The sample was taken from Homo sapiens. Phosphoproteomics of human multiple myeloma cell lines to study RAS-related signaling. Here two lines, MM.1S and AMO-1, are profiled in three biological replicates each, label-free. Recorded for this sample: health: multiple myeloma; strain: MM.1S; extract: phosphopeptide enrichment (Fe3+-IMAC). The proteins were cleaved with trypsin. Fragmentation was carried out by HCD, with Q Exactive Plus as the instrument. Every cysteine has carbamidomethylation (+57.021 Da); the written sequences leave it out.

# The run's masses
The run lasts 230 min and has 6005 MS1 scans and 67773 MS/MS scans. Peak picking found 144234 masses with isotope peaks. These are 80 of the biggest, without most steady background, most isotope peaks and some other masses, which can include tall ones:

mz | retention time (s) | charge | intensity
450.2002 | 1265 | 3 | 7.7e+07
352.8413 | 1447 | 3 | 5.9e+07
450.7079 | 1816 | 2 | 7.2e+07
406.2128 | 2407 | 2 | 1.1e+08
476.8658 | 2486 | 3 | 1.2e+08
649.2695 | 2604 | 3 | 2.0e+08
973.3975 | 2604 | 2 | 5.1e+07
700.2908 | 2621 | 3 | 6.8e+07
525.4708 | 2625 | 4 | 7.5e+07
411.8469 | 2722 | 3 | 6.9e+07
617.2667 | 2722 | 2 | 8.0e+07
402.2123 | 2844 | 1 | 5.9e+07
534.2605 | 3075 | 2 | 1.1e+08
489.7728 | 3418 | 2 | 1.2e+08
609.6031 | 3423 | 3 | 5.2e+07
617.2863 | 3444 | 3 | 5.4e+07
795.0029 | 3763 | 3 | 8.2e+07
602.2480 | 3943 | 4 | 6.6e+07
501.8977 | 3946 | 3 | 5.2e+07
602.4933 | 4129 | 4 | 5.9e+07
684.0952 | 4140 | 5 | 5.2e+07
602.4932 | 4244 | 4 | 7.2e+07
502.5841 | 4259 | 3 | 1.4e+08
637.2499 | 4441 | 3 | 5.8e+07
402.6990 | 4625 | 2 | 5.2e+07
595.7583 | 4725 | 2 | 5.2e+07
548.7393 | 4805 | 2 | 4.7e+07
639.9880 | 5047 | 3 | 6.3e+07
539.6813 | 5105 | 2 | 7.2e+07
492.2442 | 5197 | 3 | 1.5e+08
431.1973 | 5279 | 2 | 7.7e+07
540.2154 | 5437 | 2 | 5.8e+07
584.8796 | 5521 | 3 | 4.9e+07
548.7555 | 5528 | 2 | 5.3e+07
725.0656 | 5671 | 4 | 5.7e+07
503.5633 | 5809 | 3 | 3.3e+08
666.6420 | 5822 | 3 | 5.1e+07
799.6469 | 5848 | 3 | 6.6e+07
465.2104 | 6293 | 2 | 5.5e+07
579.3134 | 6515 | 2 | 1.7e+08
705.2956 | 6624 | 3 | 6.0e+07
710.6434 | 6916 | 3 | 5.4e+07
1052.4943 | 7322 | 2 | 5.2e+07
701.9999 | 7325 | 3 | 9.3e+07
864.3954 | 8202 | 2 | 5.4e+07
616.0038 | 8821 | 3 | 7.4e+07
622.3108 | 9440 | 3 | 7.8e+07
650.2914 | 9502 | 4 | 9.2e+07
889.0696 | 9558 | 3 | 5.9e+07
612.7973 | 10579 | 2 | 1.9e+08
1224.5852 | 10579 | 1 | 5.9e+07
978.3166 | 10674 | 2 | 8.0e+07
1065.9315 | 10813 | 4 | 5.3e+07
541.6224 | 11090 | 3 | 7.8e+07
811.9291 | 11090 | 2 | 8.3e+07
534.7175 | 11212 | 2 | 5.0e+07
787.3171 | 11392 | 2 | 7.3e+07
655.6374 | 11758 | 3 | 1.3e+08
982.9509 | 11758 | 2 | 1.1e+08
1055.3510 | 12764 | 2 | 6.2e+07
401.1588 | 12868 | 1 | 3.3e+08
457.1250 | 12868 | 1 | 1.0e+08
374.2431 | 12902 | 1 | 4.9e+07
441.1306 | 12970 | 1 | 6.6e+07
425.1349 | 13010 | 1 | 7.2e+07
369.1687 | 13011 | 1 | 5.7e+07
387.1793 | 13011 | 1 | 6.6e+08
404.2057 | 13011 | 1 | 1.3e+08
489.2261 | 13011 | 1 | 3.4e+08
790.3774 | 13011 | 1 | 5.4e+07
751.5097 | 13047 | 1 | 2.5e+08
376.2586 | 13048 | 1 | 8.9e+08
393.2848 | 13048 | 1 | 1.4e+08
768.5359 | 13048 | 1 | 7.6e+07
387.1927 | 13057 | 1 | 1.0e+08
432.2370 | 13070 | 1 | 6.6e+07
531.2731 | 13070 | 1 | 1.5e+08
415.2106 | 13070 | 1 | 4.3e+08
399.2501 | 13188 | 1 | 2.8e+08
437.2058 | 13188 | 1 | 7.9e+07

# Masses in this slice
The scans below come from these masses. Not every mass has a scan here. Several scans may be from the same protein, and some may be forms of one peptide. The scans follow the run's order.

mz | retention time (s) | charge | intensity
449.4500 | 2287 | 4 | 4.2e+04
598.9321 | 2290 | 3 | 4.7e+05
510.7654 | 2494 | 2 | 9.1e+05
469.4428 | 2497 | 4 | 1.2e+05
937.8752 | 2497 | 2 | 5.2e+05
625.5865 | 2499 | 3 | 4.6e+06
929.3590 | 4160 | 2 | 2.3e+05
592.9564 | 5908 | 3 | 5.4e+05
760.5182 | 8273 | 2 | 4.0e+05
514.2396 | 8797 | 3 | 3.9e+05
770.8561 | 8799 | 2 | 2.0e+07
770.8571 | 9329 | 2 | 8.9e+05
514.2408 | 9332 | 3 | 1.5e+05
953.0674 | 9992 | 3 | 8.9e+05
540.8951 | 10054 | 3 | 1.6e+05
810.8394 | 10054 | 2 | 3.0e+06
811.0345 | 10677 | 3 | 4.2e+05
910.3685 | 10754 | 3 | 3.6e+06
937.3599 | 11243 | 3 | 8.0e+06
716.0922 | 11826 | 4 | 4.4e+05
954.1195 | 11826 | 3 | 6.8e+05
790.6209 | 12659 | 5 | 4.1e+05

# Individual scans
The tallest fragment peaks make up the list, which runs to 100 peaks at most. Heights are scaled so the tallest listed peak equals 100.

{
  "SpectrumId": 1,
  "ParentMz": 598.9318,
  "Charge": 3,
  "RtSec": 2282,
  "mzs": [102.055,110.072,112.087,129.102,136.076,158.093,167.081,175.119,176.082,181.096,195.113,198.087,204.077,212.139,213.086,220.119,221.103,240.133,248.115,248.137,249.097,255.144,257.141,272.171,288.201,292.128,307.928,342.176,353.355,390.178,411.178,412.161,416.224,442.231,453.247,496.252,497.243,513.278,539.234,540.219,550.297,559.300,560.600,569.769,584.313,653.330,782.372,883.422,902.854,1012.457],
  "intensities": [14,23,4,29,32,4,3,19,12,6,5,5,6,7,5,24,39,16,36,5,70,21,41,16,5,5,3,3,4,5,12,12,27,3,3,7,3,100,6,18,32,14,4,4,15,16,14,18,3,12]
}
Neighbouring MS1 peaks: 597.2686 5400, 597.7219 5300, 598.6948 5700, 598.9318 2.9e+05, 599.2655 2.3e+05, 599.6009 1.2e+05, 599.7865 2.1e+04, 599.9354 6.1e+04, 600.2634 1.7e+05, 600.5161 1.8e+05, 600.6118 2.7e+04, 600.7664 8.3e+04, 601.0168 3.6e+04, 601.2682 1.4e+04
First choice: QHYQKETES[Phospho]APGSPR
How sure: 0.98
From: La-related protein 1 (LARP1, Q6PKG0)
Assigned peaks: 102.055 Imm-E; 110.072 Imm-H; 112.087 Imm-R-NH3; 136.076 Imm-Y; 158.093 y1-NH3; 175.119 y1; 248.115 b2-H2O; 248.137 y5-H2O(2+); 249.097 b2-NH3; 255.144 y2-NH3; 257.141 y5(2+); 272.171 y2; 292.128 internal YQ; 342.176 y3-NH3; 411.178 b3-H2O; 412.161 b3-NH3; 416.224 y4; 496.252 y5-NH3; 513.278 y5; 539.234 b4-H2O; 540.219 b4-NH3; 584.313 y6; 653.330 y7-H3PO4; 782.372 y8-H3PO4; 883.422 y9-H3PO4; 1012.457 y10-H3PO4

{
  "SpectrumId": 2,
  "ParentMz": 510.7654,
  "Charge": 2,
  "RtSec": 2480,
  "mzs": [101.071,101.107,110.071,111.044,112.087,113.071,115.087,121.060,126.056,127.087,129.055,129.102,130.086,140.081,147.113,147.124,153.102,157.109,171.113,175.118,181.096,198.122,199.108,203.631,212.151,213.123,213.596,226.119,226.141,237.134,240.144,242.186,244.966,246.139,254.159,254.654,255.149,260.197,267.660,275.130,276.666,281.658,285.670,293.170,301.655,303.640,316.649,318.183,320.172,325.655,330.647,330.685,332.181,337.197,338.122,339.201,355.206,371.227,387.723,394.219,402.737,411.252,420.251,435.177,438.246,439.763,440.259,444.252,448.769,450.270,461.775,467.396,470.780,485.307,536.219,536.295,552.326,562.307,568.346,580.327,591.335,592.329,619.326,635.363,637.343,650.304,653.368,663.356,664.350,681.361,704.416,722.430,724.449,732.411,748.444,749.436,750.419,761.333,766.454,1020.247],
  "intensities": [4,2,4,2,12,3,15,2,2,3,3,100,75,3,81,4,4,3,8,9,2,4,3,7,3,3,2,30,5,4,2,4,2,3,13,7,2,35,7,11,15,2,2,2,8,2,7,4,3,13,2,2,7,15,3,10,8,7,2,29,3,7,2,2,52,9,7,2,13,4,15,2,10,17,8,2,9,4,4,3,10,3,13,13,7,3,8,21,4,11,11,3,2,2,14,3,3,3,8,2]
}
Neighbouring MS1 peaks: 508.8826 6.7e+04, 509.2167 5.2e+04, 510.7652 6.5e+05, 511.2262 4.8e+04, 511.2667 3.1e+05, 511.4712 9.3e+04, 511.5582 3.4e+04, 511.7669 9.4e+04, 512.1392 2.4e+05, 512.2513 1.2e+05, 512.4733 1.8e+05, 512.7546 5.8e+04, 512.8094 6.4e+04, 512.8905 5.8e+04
First choice: TPRT[Phospho]PQLK
How sure: 0.99
From: La-related protein 1 (LARP1, Q6PKG0)
Assigned peaks: 101.071 Imm-Q; 101.107 Imm-K; 112.087 Imm-R-NH3; 129.102 y1-H2O; 130.086 y1-NH3; 147.113 y1; 171.113 a2; 181.096 b2-H2O; 199.108 b2; 242.186 y2-H2O; 260.197 y2; 332.181 b6-H3PO4(2+); 337.197 b3-H2O; 339.201 internal PQL; 355.206 b3; 371.227 y3-NH3; 411.252 y7-H3PO4(2+); 435.177 internal PRT[Phospho]; 438.246 b4-H3PO4; 461.775 p-H3PO4(2+); 485.307 y4; 536.219 b4; 568.346 y5-H3PO4; 663.356 b6-H3PO4; 724.449 y6-H3PO4; 761.333 b6

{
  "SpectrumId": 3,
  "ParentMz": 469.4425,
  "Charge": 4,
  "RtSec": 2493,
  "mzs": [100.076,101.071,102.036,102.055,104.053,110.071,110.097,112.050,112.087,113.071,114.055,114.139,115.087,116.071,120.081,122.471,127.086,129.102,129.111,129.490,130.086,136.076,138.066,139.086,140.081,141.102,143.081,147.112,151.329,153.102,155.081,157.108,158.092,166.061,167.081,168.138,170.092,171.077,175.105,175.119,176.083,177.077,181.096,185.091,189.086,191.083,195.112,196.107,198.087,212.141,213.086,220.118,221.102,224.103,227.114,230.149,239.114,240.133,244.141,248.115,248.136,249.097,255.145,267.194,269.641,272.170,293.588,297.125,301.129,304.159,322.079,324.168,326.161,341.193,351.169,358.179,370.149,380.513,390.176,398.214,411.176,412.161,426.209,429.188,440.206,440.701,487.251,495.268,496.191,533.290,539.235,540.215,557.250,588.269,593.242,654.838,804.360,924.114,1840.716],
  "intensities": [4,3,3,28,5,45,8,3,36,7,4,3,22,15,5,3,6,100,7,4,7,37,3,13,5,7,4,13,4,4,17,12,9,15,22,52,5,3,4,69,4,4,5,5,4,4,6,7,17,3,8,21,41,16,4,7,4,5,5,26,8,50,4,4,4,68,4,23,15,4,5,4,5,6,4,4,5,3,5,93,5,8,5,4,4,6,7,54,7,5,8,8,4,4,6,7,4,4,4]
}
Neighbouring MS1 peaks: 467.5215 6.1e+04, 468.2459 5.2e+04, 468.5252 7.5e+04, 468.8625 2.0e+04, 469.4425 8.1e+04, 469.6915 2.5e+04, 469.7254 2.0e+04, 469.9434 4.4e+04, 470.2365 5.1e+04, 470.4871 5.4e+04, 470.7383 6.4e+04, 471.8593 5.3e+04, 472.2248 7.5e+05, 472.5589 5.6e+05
Compared with scan 1, the neutral mass is about 79.97 Da heavier. The peaks in common include that scan's y1 and y2. Shifted by that mass, divided by the ion's charge: that scan's y4 to 496.191, y5 to 593.242, y5(2+) to 297.125.
First choice: QHYQKETES[Phospho]APGS[Phospho]PR
How sure: 0.70
Runners-up: QHYQKET[Phospho]ESAPGS[Phospho]PR 0.25
These differ only in where the modification sits.
From: La-related protein 1 (LARP1, Q6PKG0)
Assigned peaks for the leading candidate: 101.071 a1; 102.055 Imm-E; 110.071 Imm-H; 112.087 Imm-R-NH3; 127.086 internal PG-CO; 136.076 Imm-Y; 155.081 internal PG; 157.108 y1-H2O; 158.092 y1-NH3; 175.119 y1; 248.115 b2-H2O; 248.136 y5-H3PO4(2+); 249.097 b2-NH3; 255.145 y2-NH3; 272.170 y2; 297.125 y5(2+); 301.129 internal HY; 322.079 internal PGS[Phospho]; 341.193 y3-H3PO4; 398.214 y4-H3PO4; 411.176 b3-H2O; 412.161 b3-NH3; 429.188 b3; 487.251 internal QKET; 495.268 y5-H3PO4; 496.191 y4; 539.235 b4-H2O; 540.215 b4-NH3; 557.250 b4; 593.242 y5

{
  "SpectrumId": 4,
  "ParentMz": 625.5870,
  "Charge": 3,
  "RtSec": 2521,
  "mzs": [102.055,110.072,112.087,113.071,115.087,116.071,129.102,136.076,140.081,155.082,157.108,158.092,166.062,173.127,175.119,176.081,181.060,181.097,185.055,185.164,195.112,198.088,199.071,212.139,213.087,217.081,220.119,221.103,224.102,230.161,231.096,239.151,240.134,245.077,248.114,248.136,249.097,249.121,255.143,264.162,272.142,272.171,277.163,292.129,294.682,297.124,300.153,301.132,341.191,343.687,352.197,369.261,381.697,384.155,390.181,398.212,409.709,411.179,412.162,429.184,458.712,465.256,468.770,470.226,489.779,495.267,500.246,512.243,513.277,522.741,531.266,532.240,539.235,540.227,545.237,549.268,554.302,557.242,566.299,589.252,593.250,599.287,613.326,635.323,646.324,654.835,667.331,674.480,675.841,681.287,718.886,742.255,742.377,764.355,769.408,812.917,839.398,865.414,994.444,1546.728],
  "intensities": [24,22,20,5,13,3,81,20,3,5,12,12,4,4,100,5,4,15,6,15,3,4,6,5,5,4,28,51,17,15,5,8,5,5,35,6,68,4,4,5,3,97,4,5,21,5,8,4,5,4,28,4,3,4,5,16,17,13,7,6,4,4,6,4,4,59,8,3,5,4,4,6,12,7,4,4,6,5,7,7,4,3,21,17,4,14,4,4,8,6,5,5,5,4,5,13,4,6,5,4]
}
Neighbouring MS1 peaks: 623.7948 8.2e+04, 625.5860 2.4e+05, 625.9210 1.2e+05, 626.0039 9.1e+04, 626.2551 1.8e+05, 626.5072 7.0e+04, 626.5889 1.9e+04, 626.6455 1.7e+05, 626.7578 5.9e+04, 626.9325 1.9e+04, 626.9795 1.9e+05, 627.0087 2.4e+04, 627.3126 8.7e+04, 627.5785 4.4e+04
Against scan 1, this peptide measures about 79.97 Da heavier. The peaks in common include that scan's y1 and y2. Moved by the same mass, divided by the ion's charge: scan 1's y5 to 593.250, y5(2+) to 297.124.
First choice: QHYQKETES[Phospho]APGS[Phospho]PR
How sure: 0.98
From: La-related protein 1 (LARP1, Q6PKG0)
Assigned peaks: 102.055 Imm-E; 110.072 Imm-H; 112.087 Imm-R-NH3; 136.076 Imm-Y; 155.082 internal PG; 157.108 y1-H2O; 158.092 y1-NH3; 175.119 y1; 213.087 internal ET-H2O; 231.096 internal ET; 248.114 b2-H2O; 248.136 y5-H3PO4(2+); 249.097 b2-NH3; 255.143 y2-NH3; 272.171 y2; 292.129 internal YQ; 297.124 y5(2+); 301.132 internal HY; 341.191 y3-H3PO4; 398.212 y4-H3PO4; 411.179 b3-H2O; 412.162 b3-NH3; 429.184 b3; 495.267 y5-H3PO4; 522.741 b8(2+); 539.235 b4-H2O; 540.227 b4-NH3; 549.268 internal YQKE; 557.242 b4; 566.299 y6-H3PO4; 593.250 y5; 667.331 b5-H2O; 681.287 b11-H2O(2+)

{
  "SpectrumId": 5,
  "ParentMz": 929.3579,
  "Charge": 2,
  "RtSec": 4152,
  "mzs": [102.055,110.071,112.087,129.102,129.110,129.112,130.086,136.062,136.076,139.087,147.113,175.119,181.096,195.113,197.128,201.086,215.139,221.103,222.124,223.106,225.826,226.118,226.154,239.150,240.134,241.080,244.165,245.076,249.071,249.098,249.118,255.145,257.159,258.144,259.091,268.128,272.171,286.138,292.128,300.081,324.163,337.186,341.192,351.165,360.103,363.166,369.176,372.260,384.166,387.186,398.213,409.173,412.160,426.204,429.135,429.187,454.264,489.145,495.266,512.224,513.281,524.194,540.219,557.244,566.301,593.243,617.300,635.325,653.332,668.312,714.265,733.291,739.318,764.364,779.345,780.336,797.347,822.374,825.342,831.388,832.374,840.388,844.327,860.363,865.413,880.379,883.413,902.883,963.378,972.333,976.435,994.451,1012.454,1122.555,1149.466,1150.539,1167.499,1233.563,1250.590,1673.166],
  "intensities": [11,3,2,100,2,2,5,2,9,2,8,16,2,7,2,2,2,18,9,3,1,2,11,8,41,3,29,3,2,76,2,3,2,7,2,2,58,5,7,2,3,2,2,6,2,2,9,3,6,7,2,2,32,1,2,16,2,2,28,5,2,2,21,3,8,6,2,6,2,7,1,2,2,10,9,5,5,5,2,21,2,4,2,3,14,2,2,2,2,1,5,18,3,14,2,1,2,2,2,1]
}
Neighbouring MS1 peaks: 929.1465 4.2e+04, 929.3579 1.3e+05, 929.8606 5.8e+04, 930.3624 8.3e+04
Relative to scan 4, this peptide measures about 17.04 Da lighter. The peaks in common include that scan's y1, y2 and y5.
First choice: [Gln->pyro-Glu]-QHYQKET[Phospho]ESAPGS[Phospho]PR
How sure: 0.80
Runners-up: [Gln->pyro-Glu]-QHYQKETES[Phospho]APGS[Phospho]PR 0.10
These differ only in where the modification sits.
From: La-related protein 1 (LARP1, Q6PKG0)
Assigned peaks for the leading candidate: 102.055 Imm-E; 110.071 Imm-H; 112.087 Imm-R-NH3; 129.112 Imm-R; 136.076 Imm-Y; 175.119 y1; 221.103 a2; 226.118 internal APG; 249.098 b2; 255.145 y2-NH3; 272.171 y2; 341.192 y3-H3PO4; 384.166 a3; 398.213 y4-H3PO4; 412.160 b3; 429.187 internal HYQ; 495.266 y5-H3PO4; 512.224 a4; 540.219 b4; 566.301 y6-H3PO4; 593.243 y5; 653.332 y7-H3PO4; 668.312 b5; 779.345 b6-H2O; 780.336 b6-NH3; 880.379 p-H3PO4(2+); 1167.499 b10-H3PO4

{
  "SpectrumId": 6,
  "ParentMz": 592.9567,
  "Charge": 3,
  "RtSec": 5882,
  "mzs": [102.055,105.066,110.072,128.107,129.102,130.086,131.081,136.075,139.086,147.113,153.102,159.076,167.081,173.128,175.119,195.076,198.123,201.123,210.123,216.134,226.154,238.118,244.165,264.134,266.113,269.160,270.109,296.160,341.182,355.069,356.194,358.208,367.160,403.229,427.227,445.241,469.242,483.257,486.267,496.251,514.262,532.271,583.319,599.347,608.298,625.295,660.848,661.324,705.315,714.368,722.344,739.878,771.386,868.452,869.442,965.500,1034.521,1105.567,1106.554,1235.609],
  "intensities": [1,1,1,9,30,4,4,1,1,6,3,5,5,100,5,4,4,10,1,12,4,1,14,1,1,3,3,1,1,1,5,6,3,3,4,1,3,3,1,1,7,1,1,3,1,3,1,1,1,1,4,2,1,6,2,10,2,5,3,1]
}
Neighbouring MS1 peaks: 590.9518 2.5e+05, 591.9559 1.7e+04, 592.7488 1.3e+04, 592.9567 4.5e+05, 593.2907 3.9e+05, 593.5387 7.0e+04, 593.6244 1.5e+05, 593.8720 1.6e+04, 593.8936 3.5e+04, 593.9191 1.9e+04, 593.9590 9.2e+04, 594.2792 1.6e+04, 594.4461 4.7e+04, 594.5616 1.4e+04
First choice: SISASKAS[Phospho]PPGDLQNPK
How sure: 0.98
From: DNA fragmentation factor subunit alpha (DFFA, O00273)
Assigned peaks: 129.102 y1-H2O; 130.086 y1-NH3; 131.081 internal SA-CO; 147.113 y1; 159.076 internal SA; 173.128 a2; 198.123 internal SK-H2O; 201.123 b2; 216.134 internal SK; 226.154 y2-H2O; 244.165 y2; 270.109 internal PGD; 341.182 b4-H2O; 356.194 internal LQN; 358.208 y3; 367.160 internal PPGD; 469.242 y4-NH3; 483.257 y9(2+); 486.267 y4; 599.347 y5; 625.295 internal PGDLQN; 660.848 y13-H3PO4(2+); 739.878 y15-H3PO4(2+); 868.452 y8; 965.500 y9; 1034.521 y10-H3PO4; 1105.567 y11-H3PO4

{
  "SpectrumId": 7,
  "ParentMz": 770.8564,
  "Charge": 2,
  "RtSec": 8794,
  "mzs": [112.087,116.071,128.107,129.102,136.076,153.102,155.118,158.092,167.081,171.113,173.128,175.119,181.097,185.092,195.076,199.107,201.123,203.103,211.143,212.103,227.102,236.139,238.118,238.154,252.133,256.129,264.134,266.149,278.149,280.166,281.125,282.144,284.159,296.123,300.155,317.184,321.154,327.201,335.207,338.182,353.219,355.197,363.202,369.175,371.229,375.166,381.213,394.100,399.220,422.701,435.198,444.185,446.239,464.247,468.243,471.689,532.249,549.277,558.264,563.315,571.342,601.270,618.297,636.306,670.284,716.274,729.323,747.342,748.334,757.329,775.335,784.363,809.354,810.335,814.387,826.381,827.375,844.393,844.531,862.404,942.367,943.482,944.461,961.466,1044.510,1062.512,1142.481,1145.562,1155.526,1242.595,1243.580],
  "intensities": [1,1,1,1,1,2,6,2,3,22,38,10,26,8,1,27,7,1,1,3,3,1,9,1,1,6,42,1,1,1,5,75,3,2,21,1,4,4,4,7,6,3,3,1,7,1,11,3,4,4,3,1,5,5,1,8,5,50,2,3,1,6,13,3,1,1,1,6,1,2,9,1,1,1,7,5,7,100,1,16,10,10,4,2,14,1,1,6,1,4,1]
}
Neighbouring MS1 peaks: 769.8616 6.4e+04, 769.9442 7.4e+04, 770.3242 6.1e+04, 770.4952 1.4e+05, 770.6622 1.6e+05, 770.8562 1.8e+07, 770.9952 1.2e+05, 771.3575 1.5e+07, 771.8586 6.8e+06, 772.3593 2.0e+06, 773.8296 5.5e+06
First choice: SLPTTVPES[Phospho]PNYR
How sure: 0.98
From: La-related protein 1 (LARP1, Q6PKG0)
Assigned peaks: 112.087 Imm-R-NH3; 136.076 Imm-Y; 158.092 y1-NH3; 171.113 internal PT-CO; 173.128 a2; 175.119 y1; 181.097 internal PT-H2O; 185.092 internal TT-H2O; 199.107 internal PT; 201.123 b2; 203.103 internal TT; 211.143 internal LP; 212.103 internal PN; 227.102 internal PE; 280.166 b3-H2O; 282.144 internal PTT-H2O; 300.155 internal PTT; 321.154 y2-NH3; 338.182 y2; 371.229 a4; 375.166 internal PNY; 381.213 b4-H2O; 394.100 internal PES[Phospho]; 399.220 b4; 422.701 y7-H3PO4(2+); 435.198 y3-NH3; 471.689 y7(2+); 532.249 y4-NH3; 549.277 y4; 618.297 y5-H3PO4; 716.274 y5; 747.342 y6-H3PO4; 844.393 y7-H3PO4; 942.367 y7; 1044.510 y9-H3PO4; 1142.481 y9; 1145.562 y10-H3PO4; 1242.595 y11-H3PO4

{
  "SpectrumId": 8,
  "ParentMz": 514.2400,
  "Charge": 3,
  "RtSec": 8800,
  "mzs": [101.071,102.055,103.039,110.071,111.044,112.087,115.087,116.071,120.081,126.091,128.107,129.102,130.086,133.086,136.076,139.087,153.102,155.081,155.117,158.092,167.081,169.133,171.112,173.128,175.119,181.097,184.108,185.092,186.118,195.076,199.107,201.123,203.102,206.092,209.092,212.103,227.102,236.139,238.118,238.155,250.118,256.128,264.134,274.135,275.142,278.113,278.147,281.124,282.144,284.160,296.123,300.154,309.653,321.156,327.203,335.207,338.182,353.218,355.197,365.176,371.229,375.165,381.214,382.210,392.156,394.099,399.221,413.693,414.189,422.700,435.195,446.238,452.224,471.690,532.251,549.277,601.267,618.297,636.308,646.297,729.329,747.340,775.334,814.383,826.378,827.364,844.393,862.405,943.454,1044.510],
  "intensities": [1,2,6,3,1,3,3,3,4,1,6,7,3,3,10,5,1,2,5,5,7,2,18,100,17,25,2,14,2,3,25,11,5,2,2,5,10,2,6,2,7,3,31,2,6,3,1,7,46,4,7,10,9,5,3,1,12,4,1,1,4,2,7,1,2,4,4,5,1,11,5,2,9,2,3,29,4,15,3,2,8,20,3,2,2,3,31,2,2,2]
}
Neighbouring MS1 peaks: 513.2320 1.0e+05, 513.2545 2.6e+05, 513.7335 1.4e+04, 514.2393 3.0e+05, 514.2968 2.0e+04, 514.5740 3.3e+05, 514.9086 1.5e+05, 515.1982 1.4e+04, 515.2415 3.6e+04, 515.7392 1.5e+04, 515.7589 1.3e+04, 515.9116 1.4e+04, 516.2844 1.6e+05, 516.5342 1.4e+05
The same neutral mass as scan 7, at another charge and at about the same time. The peaks in common include scan 7's b2, b4, y1, y2, y4 and y7(2+).
First choice: SLPTTVPES[Phospho]PNYR
How sure: 0.99
From: La-related protein 1 (LARP1, Q6PKG0)
Assigned peaks: 102.055 Imm-E; 112.087 Imm-R-NH3; 136.076 Imm-Y; 158.092 y1-NH3; 171.112 internal PT-CO; 173.128 a2; 175.119 y1; 181.097 internal PT-H2O; 184.108 internal PN-CO; 185.092 internal TT-H2O; 199.107 internal PT; 201.123 b2; 203.102 internal TT; 209.092 internal PE-H2O; 212.103 internal PN; 227.102 internal PE; 250.118 internal NY-CO; 275.142 y4(2+); 278.113 internal NY; 282.144 internal PTT-H2O; 300.154 internal PTT; 309.653 y5-H3PO4(2+); 321.156 y2-NH3; 338.182 y2; 371.229 a4; 375.165 internal PNY; 381.214 b4-H2O; 394.099 internal PES[Phospho]; 399.221 b4; 422.700 y7-H3PO4(2+); 435.195 y3-NH3; 452.224 y3; 471.690 y7(2+); 532.251 y4-NH3; 549.277 y4; 618.297 y5-H3PO4; 747.340 y6-H3PO4; 844.393 y7-H3PO4; 943.454 y8-H3PO4; 1044.510 y9-H3PO4

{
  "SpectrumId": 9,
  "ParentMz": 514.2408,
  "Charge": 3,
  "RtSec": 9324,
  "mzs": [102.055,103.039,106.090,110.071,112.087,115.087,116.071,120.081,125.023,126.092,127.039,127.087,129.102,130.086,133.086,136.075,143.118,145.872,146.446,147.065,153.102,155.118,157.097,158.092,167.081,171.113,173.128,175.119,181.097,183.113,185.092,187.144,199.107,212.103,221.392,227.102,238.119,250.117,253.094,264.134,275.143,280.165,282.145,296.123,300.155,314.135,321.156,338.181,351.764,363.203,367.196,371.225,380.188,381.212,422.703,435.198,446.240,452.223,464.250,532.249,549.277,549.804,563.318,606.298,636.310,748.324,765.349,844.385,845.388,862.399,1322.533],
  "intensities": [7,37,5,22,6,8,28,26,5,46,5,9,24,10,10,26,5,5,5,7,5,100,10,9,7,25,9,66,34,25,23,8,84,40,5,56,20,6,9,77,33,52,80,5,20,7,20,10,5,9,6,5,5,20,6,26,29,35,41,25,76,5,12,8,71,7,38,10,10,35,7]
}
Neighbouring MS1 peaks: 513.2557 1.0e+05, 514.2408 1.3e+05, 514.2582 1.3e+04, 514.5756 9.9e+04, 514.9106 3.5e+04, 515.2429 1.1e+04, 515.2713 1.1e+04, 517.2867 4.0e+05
Same neutral mass as scan 7, in a different charge state, but 9 min later. A modification may sit on another residue here, which would move the fragments between the two sites. Recurring here: scan 7's y1, y2 and y4.
First choice: S[Phospho]LPTTVPESPNYR
How sure: 0.90
From: La-related protein 1 (LARP1, Q6PKG0)
Assigned peaks: 102.055 Imm-E; 112.087 Imm-R-NH3; 136.075 Imm-Y; 158.092 y1-NH3; 175.119 y1; 183.113 b2-H3PO4; 253.094 a2; 275.143 y4(2+); 280.165 b3-H3PO4; 282.145 internal PTT-H2O; 296.123 internal PES-H2O; 300.155 internal PTT; 314.135 internal PES; 321.156 y2-NH3; 338.181 y2; 381.212 b4-H3PO4; 422.703 y7-H2O(2+); 435.198 y3-NH3; 452.223 y3; 532.249 y4-NH3; 549.277 y4; 636.310 y5; 748.324 y6-NH3; 765.349 y6; 844.385 y7-H2O; 845.388 y7-NH3; 862.399 y7

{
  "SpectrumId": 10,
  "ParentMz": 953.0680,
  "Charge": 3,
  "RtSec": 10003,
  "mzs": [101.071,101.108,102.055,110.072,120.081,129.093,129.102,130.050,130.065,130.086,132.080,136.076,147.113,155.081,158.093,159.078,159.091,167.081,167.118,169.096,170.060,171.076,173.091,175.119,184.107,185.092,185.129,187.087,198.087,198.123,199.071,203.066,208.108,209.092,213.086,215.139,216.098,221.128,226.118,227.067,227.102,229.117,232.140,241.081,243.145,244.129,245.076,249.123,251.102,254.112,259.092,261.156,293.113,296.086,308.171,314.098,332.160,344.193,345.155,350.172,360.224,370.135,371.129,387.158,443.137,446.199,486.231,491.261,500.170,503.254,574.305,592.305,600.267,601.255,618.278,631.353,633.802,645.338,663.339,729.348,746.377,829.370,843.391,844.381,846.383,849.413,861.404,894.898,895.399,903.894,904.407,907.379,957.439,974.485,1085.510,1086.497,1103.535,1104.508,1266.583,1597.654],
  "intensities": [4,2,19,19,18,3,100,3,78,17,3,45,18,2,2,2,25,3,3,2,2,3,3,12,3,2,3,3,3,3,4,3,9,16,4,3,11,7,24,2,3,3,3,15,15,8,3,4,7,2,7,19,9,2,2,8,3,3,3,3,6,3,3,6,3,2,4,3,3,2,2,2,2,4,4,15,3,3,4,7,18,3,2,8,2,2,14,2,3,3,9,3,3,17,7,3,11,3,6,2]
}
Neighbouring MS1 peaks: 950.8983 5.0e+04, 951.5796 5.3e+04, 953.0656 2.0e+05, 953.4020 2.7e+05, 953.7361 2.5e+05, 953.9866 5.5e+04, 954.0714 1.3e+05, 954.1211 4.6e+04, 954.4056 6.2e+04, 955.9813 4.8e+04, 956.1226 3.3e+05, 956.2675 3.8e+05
First choice: KNTFTAWSDEES[Phospho]DYEIDDRDVNK
How sure: 0.55
Runners-up: KNTFTAWS[Phospho]DEESDYEIDDRDVNK 0.45
These differ only in where the modification sits.
From: La-related protein 1 (LARP1, Q6PKG0)
Assigned peaks for the leading candidate: 101.108 a1; 102.055 Imm-E; 120.081 Imm-F; 129.102 y1-H2O; 130.086 y1-NH3; 136.076 Imm-Y; 147.113 y1; 155.081 internal TA-H2O; 159.091 Imm-W; 173.091 internal TA; 198.087 internal NT-H2O; 203.066 internal SD; 216.098 internal NT; 221.128 internal TF-CO; 226.118 b2-NH3; 227.067 internal DE-H2O; 229.117 internal ID; 241.081 internal EE-H2O; 243.145 b2; 244.129 y2-NH3; 245.076 internal DE; 249.123 internal TF; 259.092 internal EE; 261.156 y2; 293.113 internal YE; 332.160 internal TFT-H2O; 344.193 b3; 345.155 internal AWS; 350.172 internal TFT; 360.224 y3; 486.231 internal DRDV; 491.261 b4; 592.305 b5; 631.353 y5; 633.802 y10(2+); 645.338 b6-H2O; 663.339 b6; 729.348 y6-NH3; 746.377 y6; 843.391 y7-H2O; 844.381 y7-NH3; 861.404 y7; 974.485 y8; 1085.510 y9-H2O; 1086.497 y9-NH3; 1103.535 y9; 1266.583 y10

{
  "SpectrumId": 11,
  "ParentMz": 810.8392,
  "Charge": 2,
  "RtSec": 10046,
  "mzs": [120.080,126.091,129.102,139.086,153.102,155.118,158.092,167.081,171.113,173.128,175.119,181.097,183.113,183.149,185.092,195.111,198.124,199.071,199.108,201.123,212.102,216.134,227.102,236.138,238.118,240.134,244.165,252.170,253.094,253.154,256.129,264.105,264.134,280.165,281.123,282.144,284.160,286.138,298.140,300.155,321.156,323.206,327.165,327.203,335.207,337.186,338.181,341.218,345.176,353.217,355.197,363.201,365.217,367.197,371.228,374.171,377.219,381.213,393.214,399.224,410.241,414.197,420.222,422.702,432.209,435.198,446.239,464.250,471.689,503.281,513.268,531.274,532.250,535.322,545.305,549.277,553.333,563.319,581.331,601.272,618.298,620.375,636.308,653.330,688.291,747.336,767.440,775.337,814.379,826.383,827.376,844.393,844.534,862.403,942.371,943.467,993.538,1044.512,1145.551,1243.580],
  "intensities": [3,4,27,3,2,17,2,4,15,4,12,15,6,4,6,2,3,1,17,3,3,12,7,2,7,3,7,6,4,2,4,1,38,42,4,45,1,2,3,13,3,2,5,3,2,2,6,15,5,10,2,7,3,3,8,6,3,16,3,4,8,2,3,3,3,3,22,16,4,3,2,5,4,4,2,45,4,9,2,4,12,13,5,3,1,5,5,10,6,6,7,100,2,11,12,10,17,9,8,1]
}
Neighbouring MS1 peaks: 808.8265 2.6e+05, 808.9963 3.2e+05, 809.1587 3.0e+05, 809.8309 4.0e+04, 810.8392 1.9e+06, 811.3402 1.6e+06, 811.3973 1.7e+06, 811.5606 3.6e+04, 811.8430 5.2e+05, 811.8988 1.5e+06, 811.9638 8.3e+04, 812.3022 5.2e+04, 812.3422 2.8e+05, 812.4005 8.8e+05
Compared with scan 9, this peptide measures about 79.96 Da heavier. The peaks in common include that scan's y1, y2 and y4. Moved by the same mass: that scan's y7 to 942.371.
First choice: S[Phospho]LPTTVPES[Phospho]PNYR
How sure: 0.95
From: La-related protein 1 (LARP1, Q6PKG0)
Assigned peaks: 158.092 y1-NH3; 175.119 y1; 183.113 b2-H3PO4; 253.094 a2; 280.165 b3-H3PO4; 282.144 internal PTT-H2O; 300.155 internal PTT; 321.156 y2-NH3; 338.181 y2; 374.171 y6-H3PO4(2+); 381.213 b4-H3PO4; 399.224 internal PTTV; 422.702 y7-H3PO4(2+); 435.198 y3-NH3; 471.689 y7(2+); 532.250 y4-NH3; 549.277 y4; 581.331 b6-H3PO4; 618.298 y5-H3PO4; 747.336 y6-H3PO4; 844.393 y7-H3PO4; 942.371 y7; 943.467 y8-H3PO4; 1044.512 y9-H3PO4; 1145.551 y10-H3PO4

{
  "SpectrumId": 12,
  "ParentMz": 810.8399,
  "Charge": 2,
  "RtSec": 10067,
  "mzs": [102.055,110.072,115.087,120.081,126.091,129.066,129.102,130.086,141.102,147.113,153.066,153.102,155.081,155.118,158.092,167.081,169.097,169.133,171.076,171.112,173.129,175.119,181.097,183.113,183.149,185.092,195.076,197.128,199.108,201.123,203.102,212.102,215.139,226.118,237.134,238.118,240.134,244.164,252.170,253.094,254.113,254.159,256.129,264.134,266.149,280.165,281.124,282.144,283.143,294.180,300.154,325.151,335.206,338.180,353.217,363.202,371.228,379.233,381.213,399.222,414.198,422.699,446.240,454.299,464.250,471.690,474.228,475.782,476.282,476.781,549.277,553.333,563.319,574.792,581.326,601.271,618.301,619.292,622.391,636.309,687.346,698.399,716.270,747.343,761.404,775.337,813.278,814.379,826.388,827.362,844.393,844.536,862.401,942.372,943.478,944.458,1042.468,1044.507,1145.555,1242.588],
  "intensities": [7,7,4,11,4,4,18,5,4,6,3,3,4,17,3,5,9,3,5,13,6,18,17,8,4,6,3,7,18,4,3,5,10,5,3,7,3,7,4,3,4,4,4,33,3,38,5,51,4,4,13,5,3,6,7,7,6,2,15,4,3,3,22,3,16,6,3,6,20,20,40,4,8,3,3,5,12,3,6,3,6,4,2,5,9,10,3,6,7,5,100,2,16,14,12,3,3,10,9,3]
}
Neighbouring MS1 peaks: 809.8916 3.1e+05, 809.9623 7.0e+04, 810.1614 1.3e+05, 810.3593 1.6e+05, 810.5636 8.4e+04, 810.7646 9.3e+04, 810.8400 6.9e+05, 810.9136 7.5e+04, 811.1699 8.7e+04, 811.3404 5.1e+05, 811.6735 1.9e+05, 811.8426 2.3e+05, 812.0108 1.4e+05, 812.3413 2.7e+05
The same precursor as scan 11 and at about the same time. The peaks in common include that scan's y1, y2, y4, y7 and y7(2+).
First choice: S[Phospho]LPTTVPES[Phospho]PNYR
How sure: 0.98
From: La-related protein 1 (LARP1, Q6PKG0)
Assigned peaks: 102.055 Imm-E; 158.092 y1-NH3; 175.119 y1; 183.113 b2-H3PO4; 253.094 a2; 280.165 b3-H3PO4; 282.144 internal PTT-H2O; 300.154 internal PTT; 338.180 y2; 381.213 b4-H3PO4; 399.222 internal PTTV; 422.699 y7-H3PO4(2+); 471.690 y7(2+); 549.277 y4; 581.326 b6-H3PO4; 618.301 y5-H3PO4; 716.270 y5; 747.343 y6-H3PO4; 844.393 y7-H3PO4; 942.372 y7; 1044.507 y9-H3PO4; 1145.555 y10-H3PO4

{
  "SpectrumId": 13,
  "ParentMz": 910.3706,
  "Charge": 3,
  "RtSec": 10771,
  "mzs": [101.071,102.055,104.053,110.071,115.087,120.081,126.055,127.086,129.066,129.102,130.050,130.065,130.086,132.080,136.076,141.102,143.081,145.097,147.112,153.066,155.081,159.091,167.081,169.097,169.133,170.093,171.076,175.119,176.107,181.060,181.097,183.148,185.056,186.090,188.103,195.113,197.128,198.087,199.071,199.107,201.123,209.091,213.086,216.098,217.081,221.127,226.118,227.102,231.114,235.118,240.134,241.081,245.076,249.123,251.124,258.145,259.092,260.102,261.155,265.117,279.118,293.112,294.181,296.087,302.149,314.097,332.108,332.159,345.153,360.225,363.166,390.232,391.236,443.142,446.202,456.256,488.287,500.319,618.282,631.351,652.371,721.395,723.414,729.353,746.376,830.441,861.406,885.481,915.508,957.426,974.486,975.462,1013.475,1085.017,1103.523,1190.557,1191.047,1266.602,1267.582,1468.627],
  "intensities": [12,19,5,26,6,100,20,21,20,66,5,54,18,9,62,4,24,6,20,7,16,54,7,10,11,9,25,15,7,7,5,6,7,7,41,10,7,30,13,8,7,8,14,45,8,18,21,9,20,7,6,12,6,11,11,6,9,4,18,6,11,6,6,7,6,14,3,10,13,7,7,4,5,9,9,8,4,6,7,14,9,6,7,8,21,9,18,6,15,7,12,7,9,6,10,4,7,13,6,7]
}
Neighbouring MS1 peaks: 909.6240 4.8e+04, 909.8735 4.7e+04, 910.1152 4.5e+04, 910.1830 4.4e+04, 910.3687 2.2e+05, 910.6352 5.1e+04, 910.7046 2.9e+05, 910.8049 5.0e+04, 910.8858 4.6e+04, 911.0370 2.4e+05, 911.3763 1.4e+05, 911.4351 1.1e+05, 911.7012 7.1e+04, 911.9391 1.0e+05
First choice: NTFTAWSDEES[Phospho]DYEIDDRDVNK
How sure: 0.45
Runners-up: NTFTAWS[Phospho]DEESDYEIDDRDVNK 0.40; NTFT[Phospho]AWSDEESDYEIDDRDVNK 0.15
These differ only in where the modification sits.
From: La-related protein 1 (LARP1, Q6PKG0)
Assigned peaks for the leading candidate: 102.055 Imm-E; 120.081 Imm-F; 129.102 y1-H2O; 130.086 y1-NH3; 136.076 Imm-Y; 147.112 y1; 159.091 Imm-W; 188.103 a2; 198.087 b2-H2O; 199.071 b2-NH3; 216.098 b2; 261.155 y2; 314.097 internal SDE-H2O; 332.108 internal SDE; 345.153 b3-H2O; 360.225 y3; 363.166 b3; 446.202 b4-H2O; 631.351 y5; 729.353 y6-NH3; 746.376 y6; 861.406 y7; 974.486 y8; 1103.523 y9; 1266.602 y10

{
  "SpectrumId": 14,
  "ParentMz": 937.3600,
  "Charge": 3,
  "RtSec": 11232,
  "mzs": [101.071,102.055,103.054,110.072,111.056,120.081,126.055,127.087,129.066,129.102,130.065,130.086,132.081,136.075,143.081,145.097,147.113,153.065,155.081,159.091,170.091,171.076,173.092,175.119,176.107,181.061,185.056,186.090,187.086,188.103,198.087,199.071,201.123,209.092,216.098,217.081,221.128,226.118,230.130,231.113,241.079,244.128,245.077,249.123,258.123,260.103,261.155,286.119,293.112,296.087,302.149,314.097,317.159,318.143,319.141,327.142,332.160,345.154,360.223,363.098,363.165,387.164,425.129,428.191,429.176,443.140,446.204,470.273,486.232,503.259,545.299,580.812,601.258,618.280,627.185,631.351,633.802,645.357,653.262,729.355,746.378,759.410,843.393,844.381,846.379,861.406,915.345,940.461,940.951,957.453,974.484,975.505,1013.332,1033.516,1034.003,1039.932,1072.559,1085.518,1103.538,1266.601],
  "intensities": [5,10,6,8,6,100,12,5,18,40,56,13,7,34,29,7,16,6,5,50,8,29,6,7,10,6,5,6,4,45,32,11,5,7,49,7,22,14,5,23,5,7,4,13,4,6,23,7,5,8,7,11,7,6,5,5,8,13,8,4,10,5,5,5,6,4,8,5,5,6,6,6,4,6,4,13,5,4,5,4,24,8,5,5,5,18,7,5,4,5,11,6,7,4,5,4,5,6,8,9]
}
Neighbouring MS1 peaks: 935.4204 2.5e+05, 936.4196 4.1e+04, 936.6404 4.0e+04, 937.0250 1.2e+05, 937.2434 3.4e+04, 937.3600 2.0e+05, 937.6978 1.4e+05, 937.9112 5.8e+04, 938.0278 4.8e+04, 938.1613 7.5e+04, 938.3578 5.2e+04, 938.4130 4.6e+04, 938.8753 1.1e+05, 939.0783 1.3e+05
First choice: NTFTAWS[Phospho]DEES[Phospho]DYEIDDRDVNK isolated at M+1
How sure: 0.65
Runners-up: NTFT[Phospho]AWS[Phospho]DEESDYEIDDRDVNK isolated at M+1 0.20; NTFT[Phospho]AWSDEES[Phospho]DYEIDDRDVNK isolated at M+1 0.10
These differ only in where the modification sits.
From: La-related protein 1 (LARP1, Q6PKG0)
Assigned peaks for the leading candidate: 102.055 Imm-E; 120.081 Imm-F; 129.102 y1-H2O; 130.086 y1-NH3; 136.075 Imm-Y; 145.097 internal TA-CO; 147.113 y1; 155.081 internal TA-H2O; 159.091 Imm-W; 173.092 internal TA; 188.103 a2; 198.087 b2-H2O; 199.071 b2-NH3; 216.098 b2; 217.081 internal DE-CO; 221.128 internal TF-CO; 230.130 internal AW-CO; 231.113 internal TF-H2O; 244.128 y2-NH3; 245.077 internal DE; 249.123 internal TF; 258.123 internal AW; 261.155 y2; 293.112 internal YE; 345.154 b3-H2O; 360.223 y3; 363.165 b3; 387.164 internal DDR; 446.204 b4-H2O; 486.232 internal DRDV; 631.351 y5; 633.802 y10(2+); 729.355 y6-NH3; 746.378 y6; 843.393 y7-H2O; 844.381 y7-NH3; 861.406 y7; 974.484 y8; 1085.518 y9-H2O; 1103.538 y9; 1266.601 y10

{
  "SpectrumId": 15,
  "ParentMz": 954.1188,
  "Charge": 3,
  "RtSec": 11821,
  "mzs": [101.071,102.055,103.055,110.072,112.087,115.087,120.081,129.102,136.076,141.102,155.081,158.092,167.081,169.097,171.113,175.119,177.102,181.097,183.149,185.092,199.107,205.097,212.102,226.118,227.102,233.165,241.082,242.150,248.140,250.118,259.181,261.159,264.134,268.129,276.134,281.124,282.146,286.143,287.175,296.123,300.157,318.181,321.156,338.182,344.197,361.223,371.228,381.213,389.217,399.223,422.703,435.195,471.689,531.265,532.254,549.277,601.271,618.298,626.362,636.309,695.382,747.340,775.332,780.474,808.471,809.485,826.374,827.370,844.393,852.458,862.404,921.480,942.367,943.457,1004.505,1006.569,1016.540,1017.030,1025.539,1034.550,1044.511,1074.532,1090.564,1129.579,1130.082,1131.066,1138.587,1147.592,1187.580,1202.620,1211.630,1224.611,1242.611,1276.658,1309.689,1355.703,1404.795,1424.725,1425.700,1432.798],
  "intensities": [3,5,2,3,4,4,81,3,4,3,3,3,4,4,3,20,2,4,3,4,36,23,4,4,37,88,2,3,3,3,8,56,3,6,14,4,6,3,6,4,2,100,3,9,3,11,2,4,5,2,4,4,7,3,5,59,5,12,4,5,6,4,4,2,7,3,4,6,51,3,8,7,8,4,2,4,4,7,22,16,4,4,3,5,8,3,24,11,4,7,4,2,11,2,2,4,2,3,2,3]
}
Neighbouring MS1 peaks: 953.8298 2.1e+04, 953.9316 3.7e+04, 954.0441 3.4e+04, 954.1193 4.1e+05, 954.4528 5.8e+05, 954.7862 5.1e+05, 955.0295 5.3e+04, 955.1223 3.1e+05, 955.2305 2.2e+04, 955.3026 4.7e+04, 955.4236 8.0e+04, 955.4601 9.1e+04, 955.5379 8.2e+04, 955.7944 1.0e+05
Against scan 12, this peptide measures about 1239.67 Da heavier. The peaks in common include that scan's y1, y2, y4, y7 and y7(2+).
First choice: LFGAPEPSTIARS[Phospho]LPTTVPES[Phospho]PNYR
How sure: 0.65
Runners-up: LFGAPEPS[Phospho]TIARSLPTTVPES[Phospho]PNYR 0.25; LFGAPEPST[Phospho]IARSLPTTVPES[Phospho]PNYR 0.05
These differ only in where the modification sits.
From: La-related protein 1 (LARP1, Q6PKG0)
Assigned peaks for the leading candidate: 102.055 Imm-E; 112.087 Imm-R-NH3; 120.081 Imm-F; 136.076 Imm-Y; 141.102 internal AP-CO; 158.092 y1-NH3; 167.081 internal PS-H2O; 169.097 internal AP; 171.113 internal PT-CO; 175.119 y1; 177.102 internal FG-CO; 181.097 internal PT-H2O; 185.092 internal PS; 199.107 internal PT; 205.097 internal FG; 212.102 internal PN; 226.118 internal GAP; 227.102 internal PE; 233.165 a2; 261.159 b2; 276.134 internal FGA; 282.146 internal PTT-H2O; 300.157 internal PTT; 318.181 b3; 321.156 y2-NH3; 338.182 y2; 361.223 a4; 389.217 b4; 399.223 internal PSTI; 422.703 y7-H3PO4(2+); 435.195 y3-NH3; 471.689 y7(2+); 531.265 y4-H2O; 532.254 y4-NH3; 549.277 y4; 618.298 y5-H3PO4; 626.362 internal PSTIAR; 747.340 y6-H3PO4; 844.393 y7-H3PO4; 942.367 y7; 943.457 y8-H3PO4; 1044.511 y9-H3PO4; 1074.532 y19-H3PO4(2+); 1187.580 y21-H3PO4(2+); 1242.611 y11-H3PO4; 1309.689 b13-H3PO4; 1355.703 y12-H3PO4

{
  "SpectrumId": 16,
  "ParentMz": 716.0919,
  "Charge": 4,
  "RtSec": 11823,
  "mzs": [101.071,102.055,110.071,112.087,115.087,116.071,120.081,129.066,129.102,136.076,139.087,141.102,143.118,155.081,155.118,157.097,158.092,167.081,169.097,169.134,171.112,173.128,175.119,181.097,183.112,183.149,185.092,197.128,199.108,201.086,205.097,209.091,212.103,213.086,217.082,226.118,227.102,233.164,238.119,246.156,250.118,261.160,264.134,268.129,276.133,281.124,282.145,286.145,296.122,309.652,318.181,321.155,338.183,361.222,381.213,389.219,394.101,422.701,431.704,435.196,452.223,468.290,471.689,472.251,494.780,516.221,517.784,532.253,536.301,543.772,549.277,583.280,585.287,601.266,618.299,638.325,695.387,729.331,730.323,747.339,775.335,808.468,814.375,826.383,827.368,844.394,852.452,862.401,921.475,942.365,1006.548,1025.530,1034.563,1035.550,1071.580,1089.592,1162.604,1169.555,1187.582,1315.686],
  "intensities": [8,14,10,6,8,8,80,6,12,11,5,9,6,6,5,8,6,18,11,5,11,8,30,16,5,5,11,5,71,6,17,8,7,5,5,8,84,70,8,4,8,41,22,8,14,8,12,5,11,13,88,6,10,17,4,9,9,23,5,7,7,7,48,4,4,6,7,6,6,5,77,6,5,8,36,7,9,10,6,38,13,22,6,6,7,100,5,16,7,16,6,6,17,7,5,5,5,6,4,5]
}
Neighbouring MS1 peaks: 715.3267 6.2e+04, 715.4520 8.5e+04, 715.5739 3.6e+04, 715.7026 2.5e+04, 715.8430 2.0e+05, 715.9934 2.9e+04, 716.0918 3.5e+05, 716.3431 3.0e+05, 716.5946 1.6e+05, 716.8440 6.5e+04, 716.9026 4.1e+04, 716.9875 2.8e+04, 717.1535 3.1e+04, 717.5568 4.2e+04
First choice: LFGAPEPSTIARSLPT[Phospho]TVPES[Phospho]PNYR isolated at M+1
How sure: 0.30
Runners-up: LFGAPEPSTIARS[Phospho]LPTTVPES[Phospho]PNYR isolated at M+1 0.20; LFGAPEPS[Phospho]TIARSLPTTVPES[Phospho]PNYR isolated at M+1 0.15; LFGAPEPSTIARSLPTT[Phospho]VPES[Phospho]PNYR isolated at M+1 0.15
These differ only in where the modification sits.
From: La-related protein 1 (LARP1, Q6PKG0), if the peptide is right
Assigned peaks for the leading candidate: 101.071 internal GA-CO; 102.055 Imm-E; 112.087 Imm-R-NH3; 120.081 Imm-F; 129.066 internal GA; 136.076 Imm-Y; 141.102 internal AP-CO; 157.097 internal PS-CO; 158.092 y1-NH3; 167.081 internal PS-H2O; 169.097 internal AP; 169.134 internal VP-CO; 175.119 y1; 185.092 internal PS; 197.128 internal VP; 199.108 internal PE-CO; 205.097 internal FG; 209.091 internal PE-H2O; 212.103 internal PN; 226.118 internal GAP; 227.102 internal PE; 233.164 a2; 261.160 b2; 276.133 internal FGA; 309.652 y5-H3PO4(2+); 318.181 b3; 321.155 y2-NH3; 338.183 y2; 361.222 a4; 389.219 b4; 394.101 internal PES[Phospho]; 422.701 y7-H3PO4(2+); 435.196 y3-NH3; 452.223 y3; 471.689 y7(2+); 532.253 y4-NH3; 549.277 y4; 618.299 y5-H3PO4; 747.339 y6-H3PO4; 844.394 y7-H3PO4; 942.365 y7; 1187.582 y21-H3PO4(2+)

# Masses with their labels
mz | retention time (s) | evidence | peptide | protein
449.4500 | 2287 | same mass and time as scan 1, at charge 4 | QHYQKETES[Phospho]APGSPR | LARP1
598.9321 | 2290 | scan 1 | QHYQKETES[Phospho]APGSPR | LARP1
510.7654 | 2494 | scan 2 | TPRT[Phospho]PQLK | LARP1
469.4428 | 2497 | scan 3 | QHYQKETES[Phospho]APGS[Phospho]PR (site uncertain) | LARP1
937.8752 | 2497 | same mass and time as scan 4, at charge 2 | QHYQKETES[Phospho]APGS[Phospho]PR | LARP1
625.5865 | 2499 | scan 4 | QHYQKETES[Phospho]APGS[Phospho]PR | LARP1
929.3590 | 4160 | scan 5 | [Gln->pyro-Glu]-QHYQKET[Phospho]ESAPGS[Phospho]PR (site uncertain) | LARP1
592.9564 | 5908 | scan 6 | SISASKAS[Phospho]PPGDLQNPK | DFFA
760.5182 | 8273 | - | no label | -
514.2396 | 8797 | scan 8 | SLPTTVPES[Phospho]PNYR | LARP1
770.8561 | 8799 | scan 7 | SLPTTVPES[Phospho]PNYR | LARP1
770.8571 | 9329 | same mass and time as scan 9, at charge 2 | S[Phospho]LPTTVPESPNYR | LARP1
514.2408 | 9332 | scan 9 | S[Phospho]LPTTVPESPNYR | LARP1
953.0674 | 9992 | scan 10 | KNTFTAWSDEES[Phospho]DYEIDDRDVNK (site uncertain) | LARP1
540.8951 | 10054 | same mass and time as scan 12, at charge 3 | S[Phospho]LPTTVPES[Phospho]PNYR | LARP1
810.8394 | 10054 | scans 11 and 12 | S[Phospho]LPTTVPES[Phospho]PNYR | LARP1
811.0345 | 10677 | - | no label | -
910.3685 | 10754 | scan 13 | NTFTAWSDEES[Phospho]DYEIDDRDVNK (site uncertain) | LARP1
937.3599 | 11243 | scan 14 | NTFTAWS[Phospho]DEES[Phospho]DYEIDDRDVNK isolated at M+1 (site uncertain) | LARP1
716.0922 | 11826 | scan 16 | LFGAPEPSTIARSLPT[Phospho]TVPES[Phospho]PNYR isolated at M+1 (only a guess) | LARP1, if the peptide is right
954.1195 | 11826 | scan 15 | LFGAPEPSTIARS[Phospho]LPTTVPES[Phospho]PNYR (site uncertain) | LARP1
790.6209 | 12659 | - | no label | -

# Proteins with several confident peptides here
- Scans 1, 2, 3, 4, 5, 7, 8, 9, 10, 11, 12, 13, 14 and 15: 6 peptides of La-related protein 1 (LARP1, Q6PKG0). These scans cover residues 509-523, 620-642, 754-778 and 785-792 of its 1096 residues. Scan 16 may belong here too.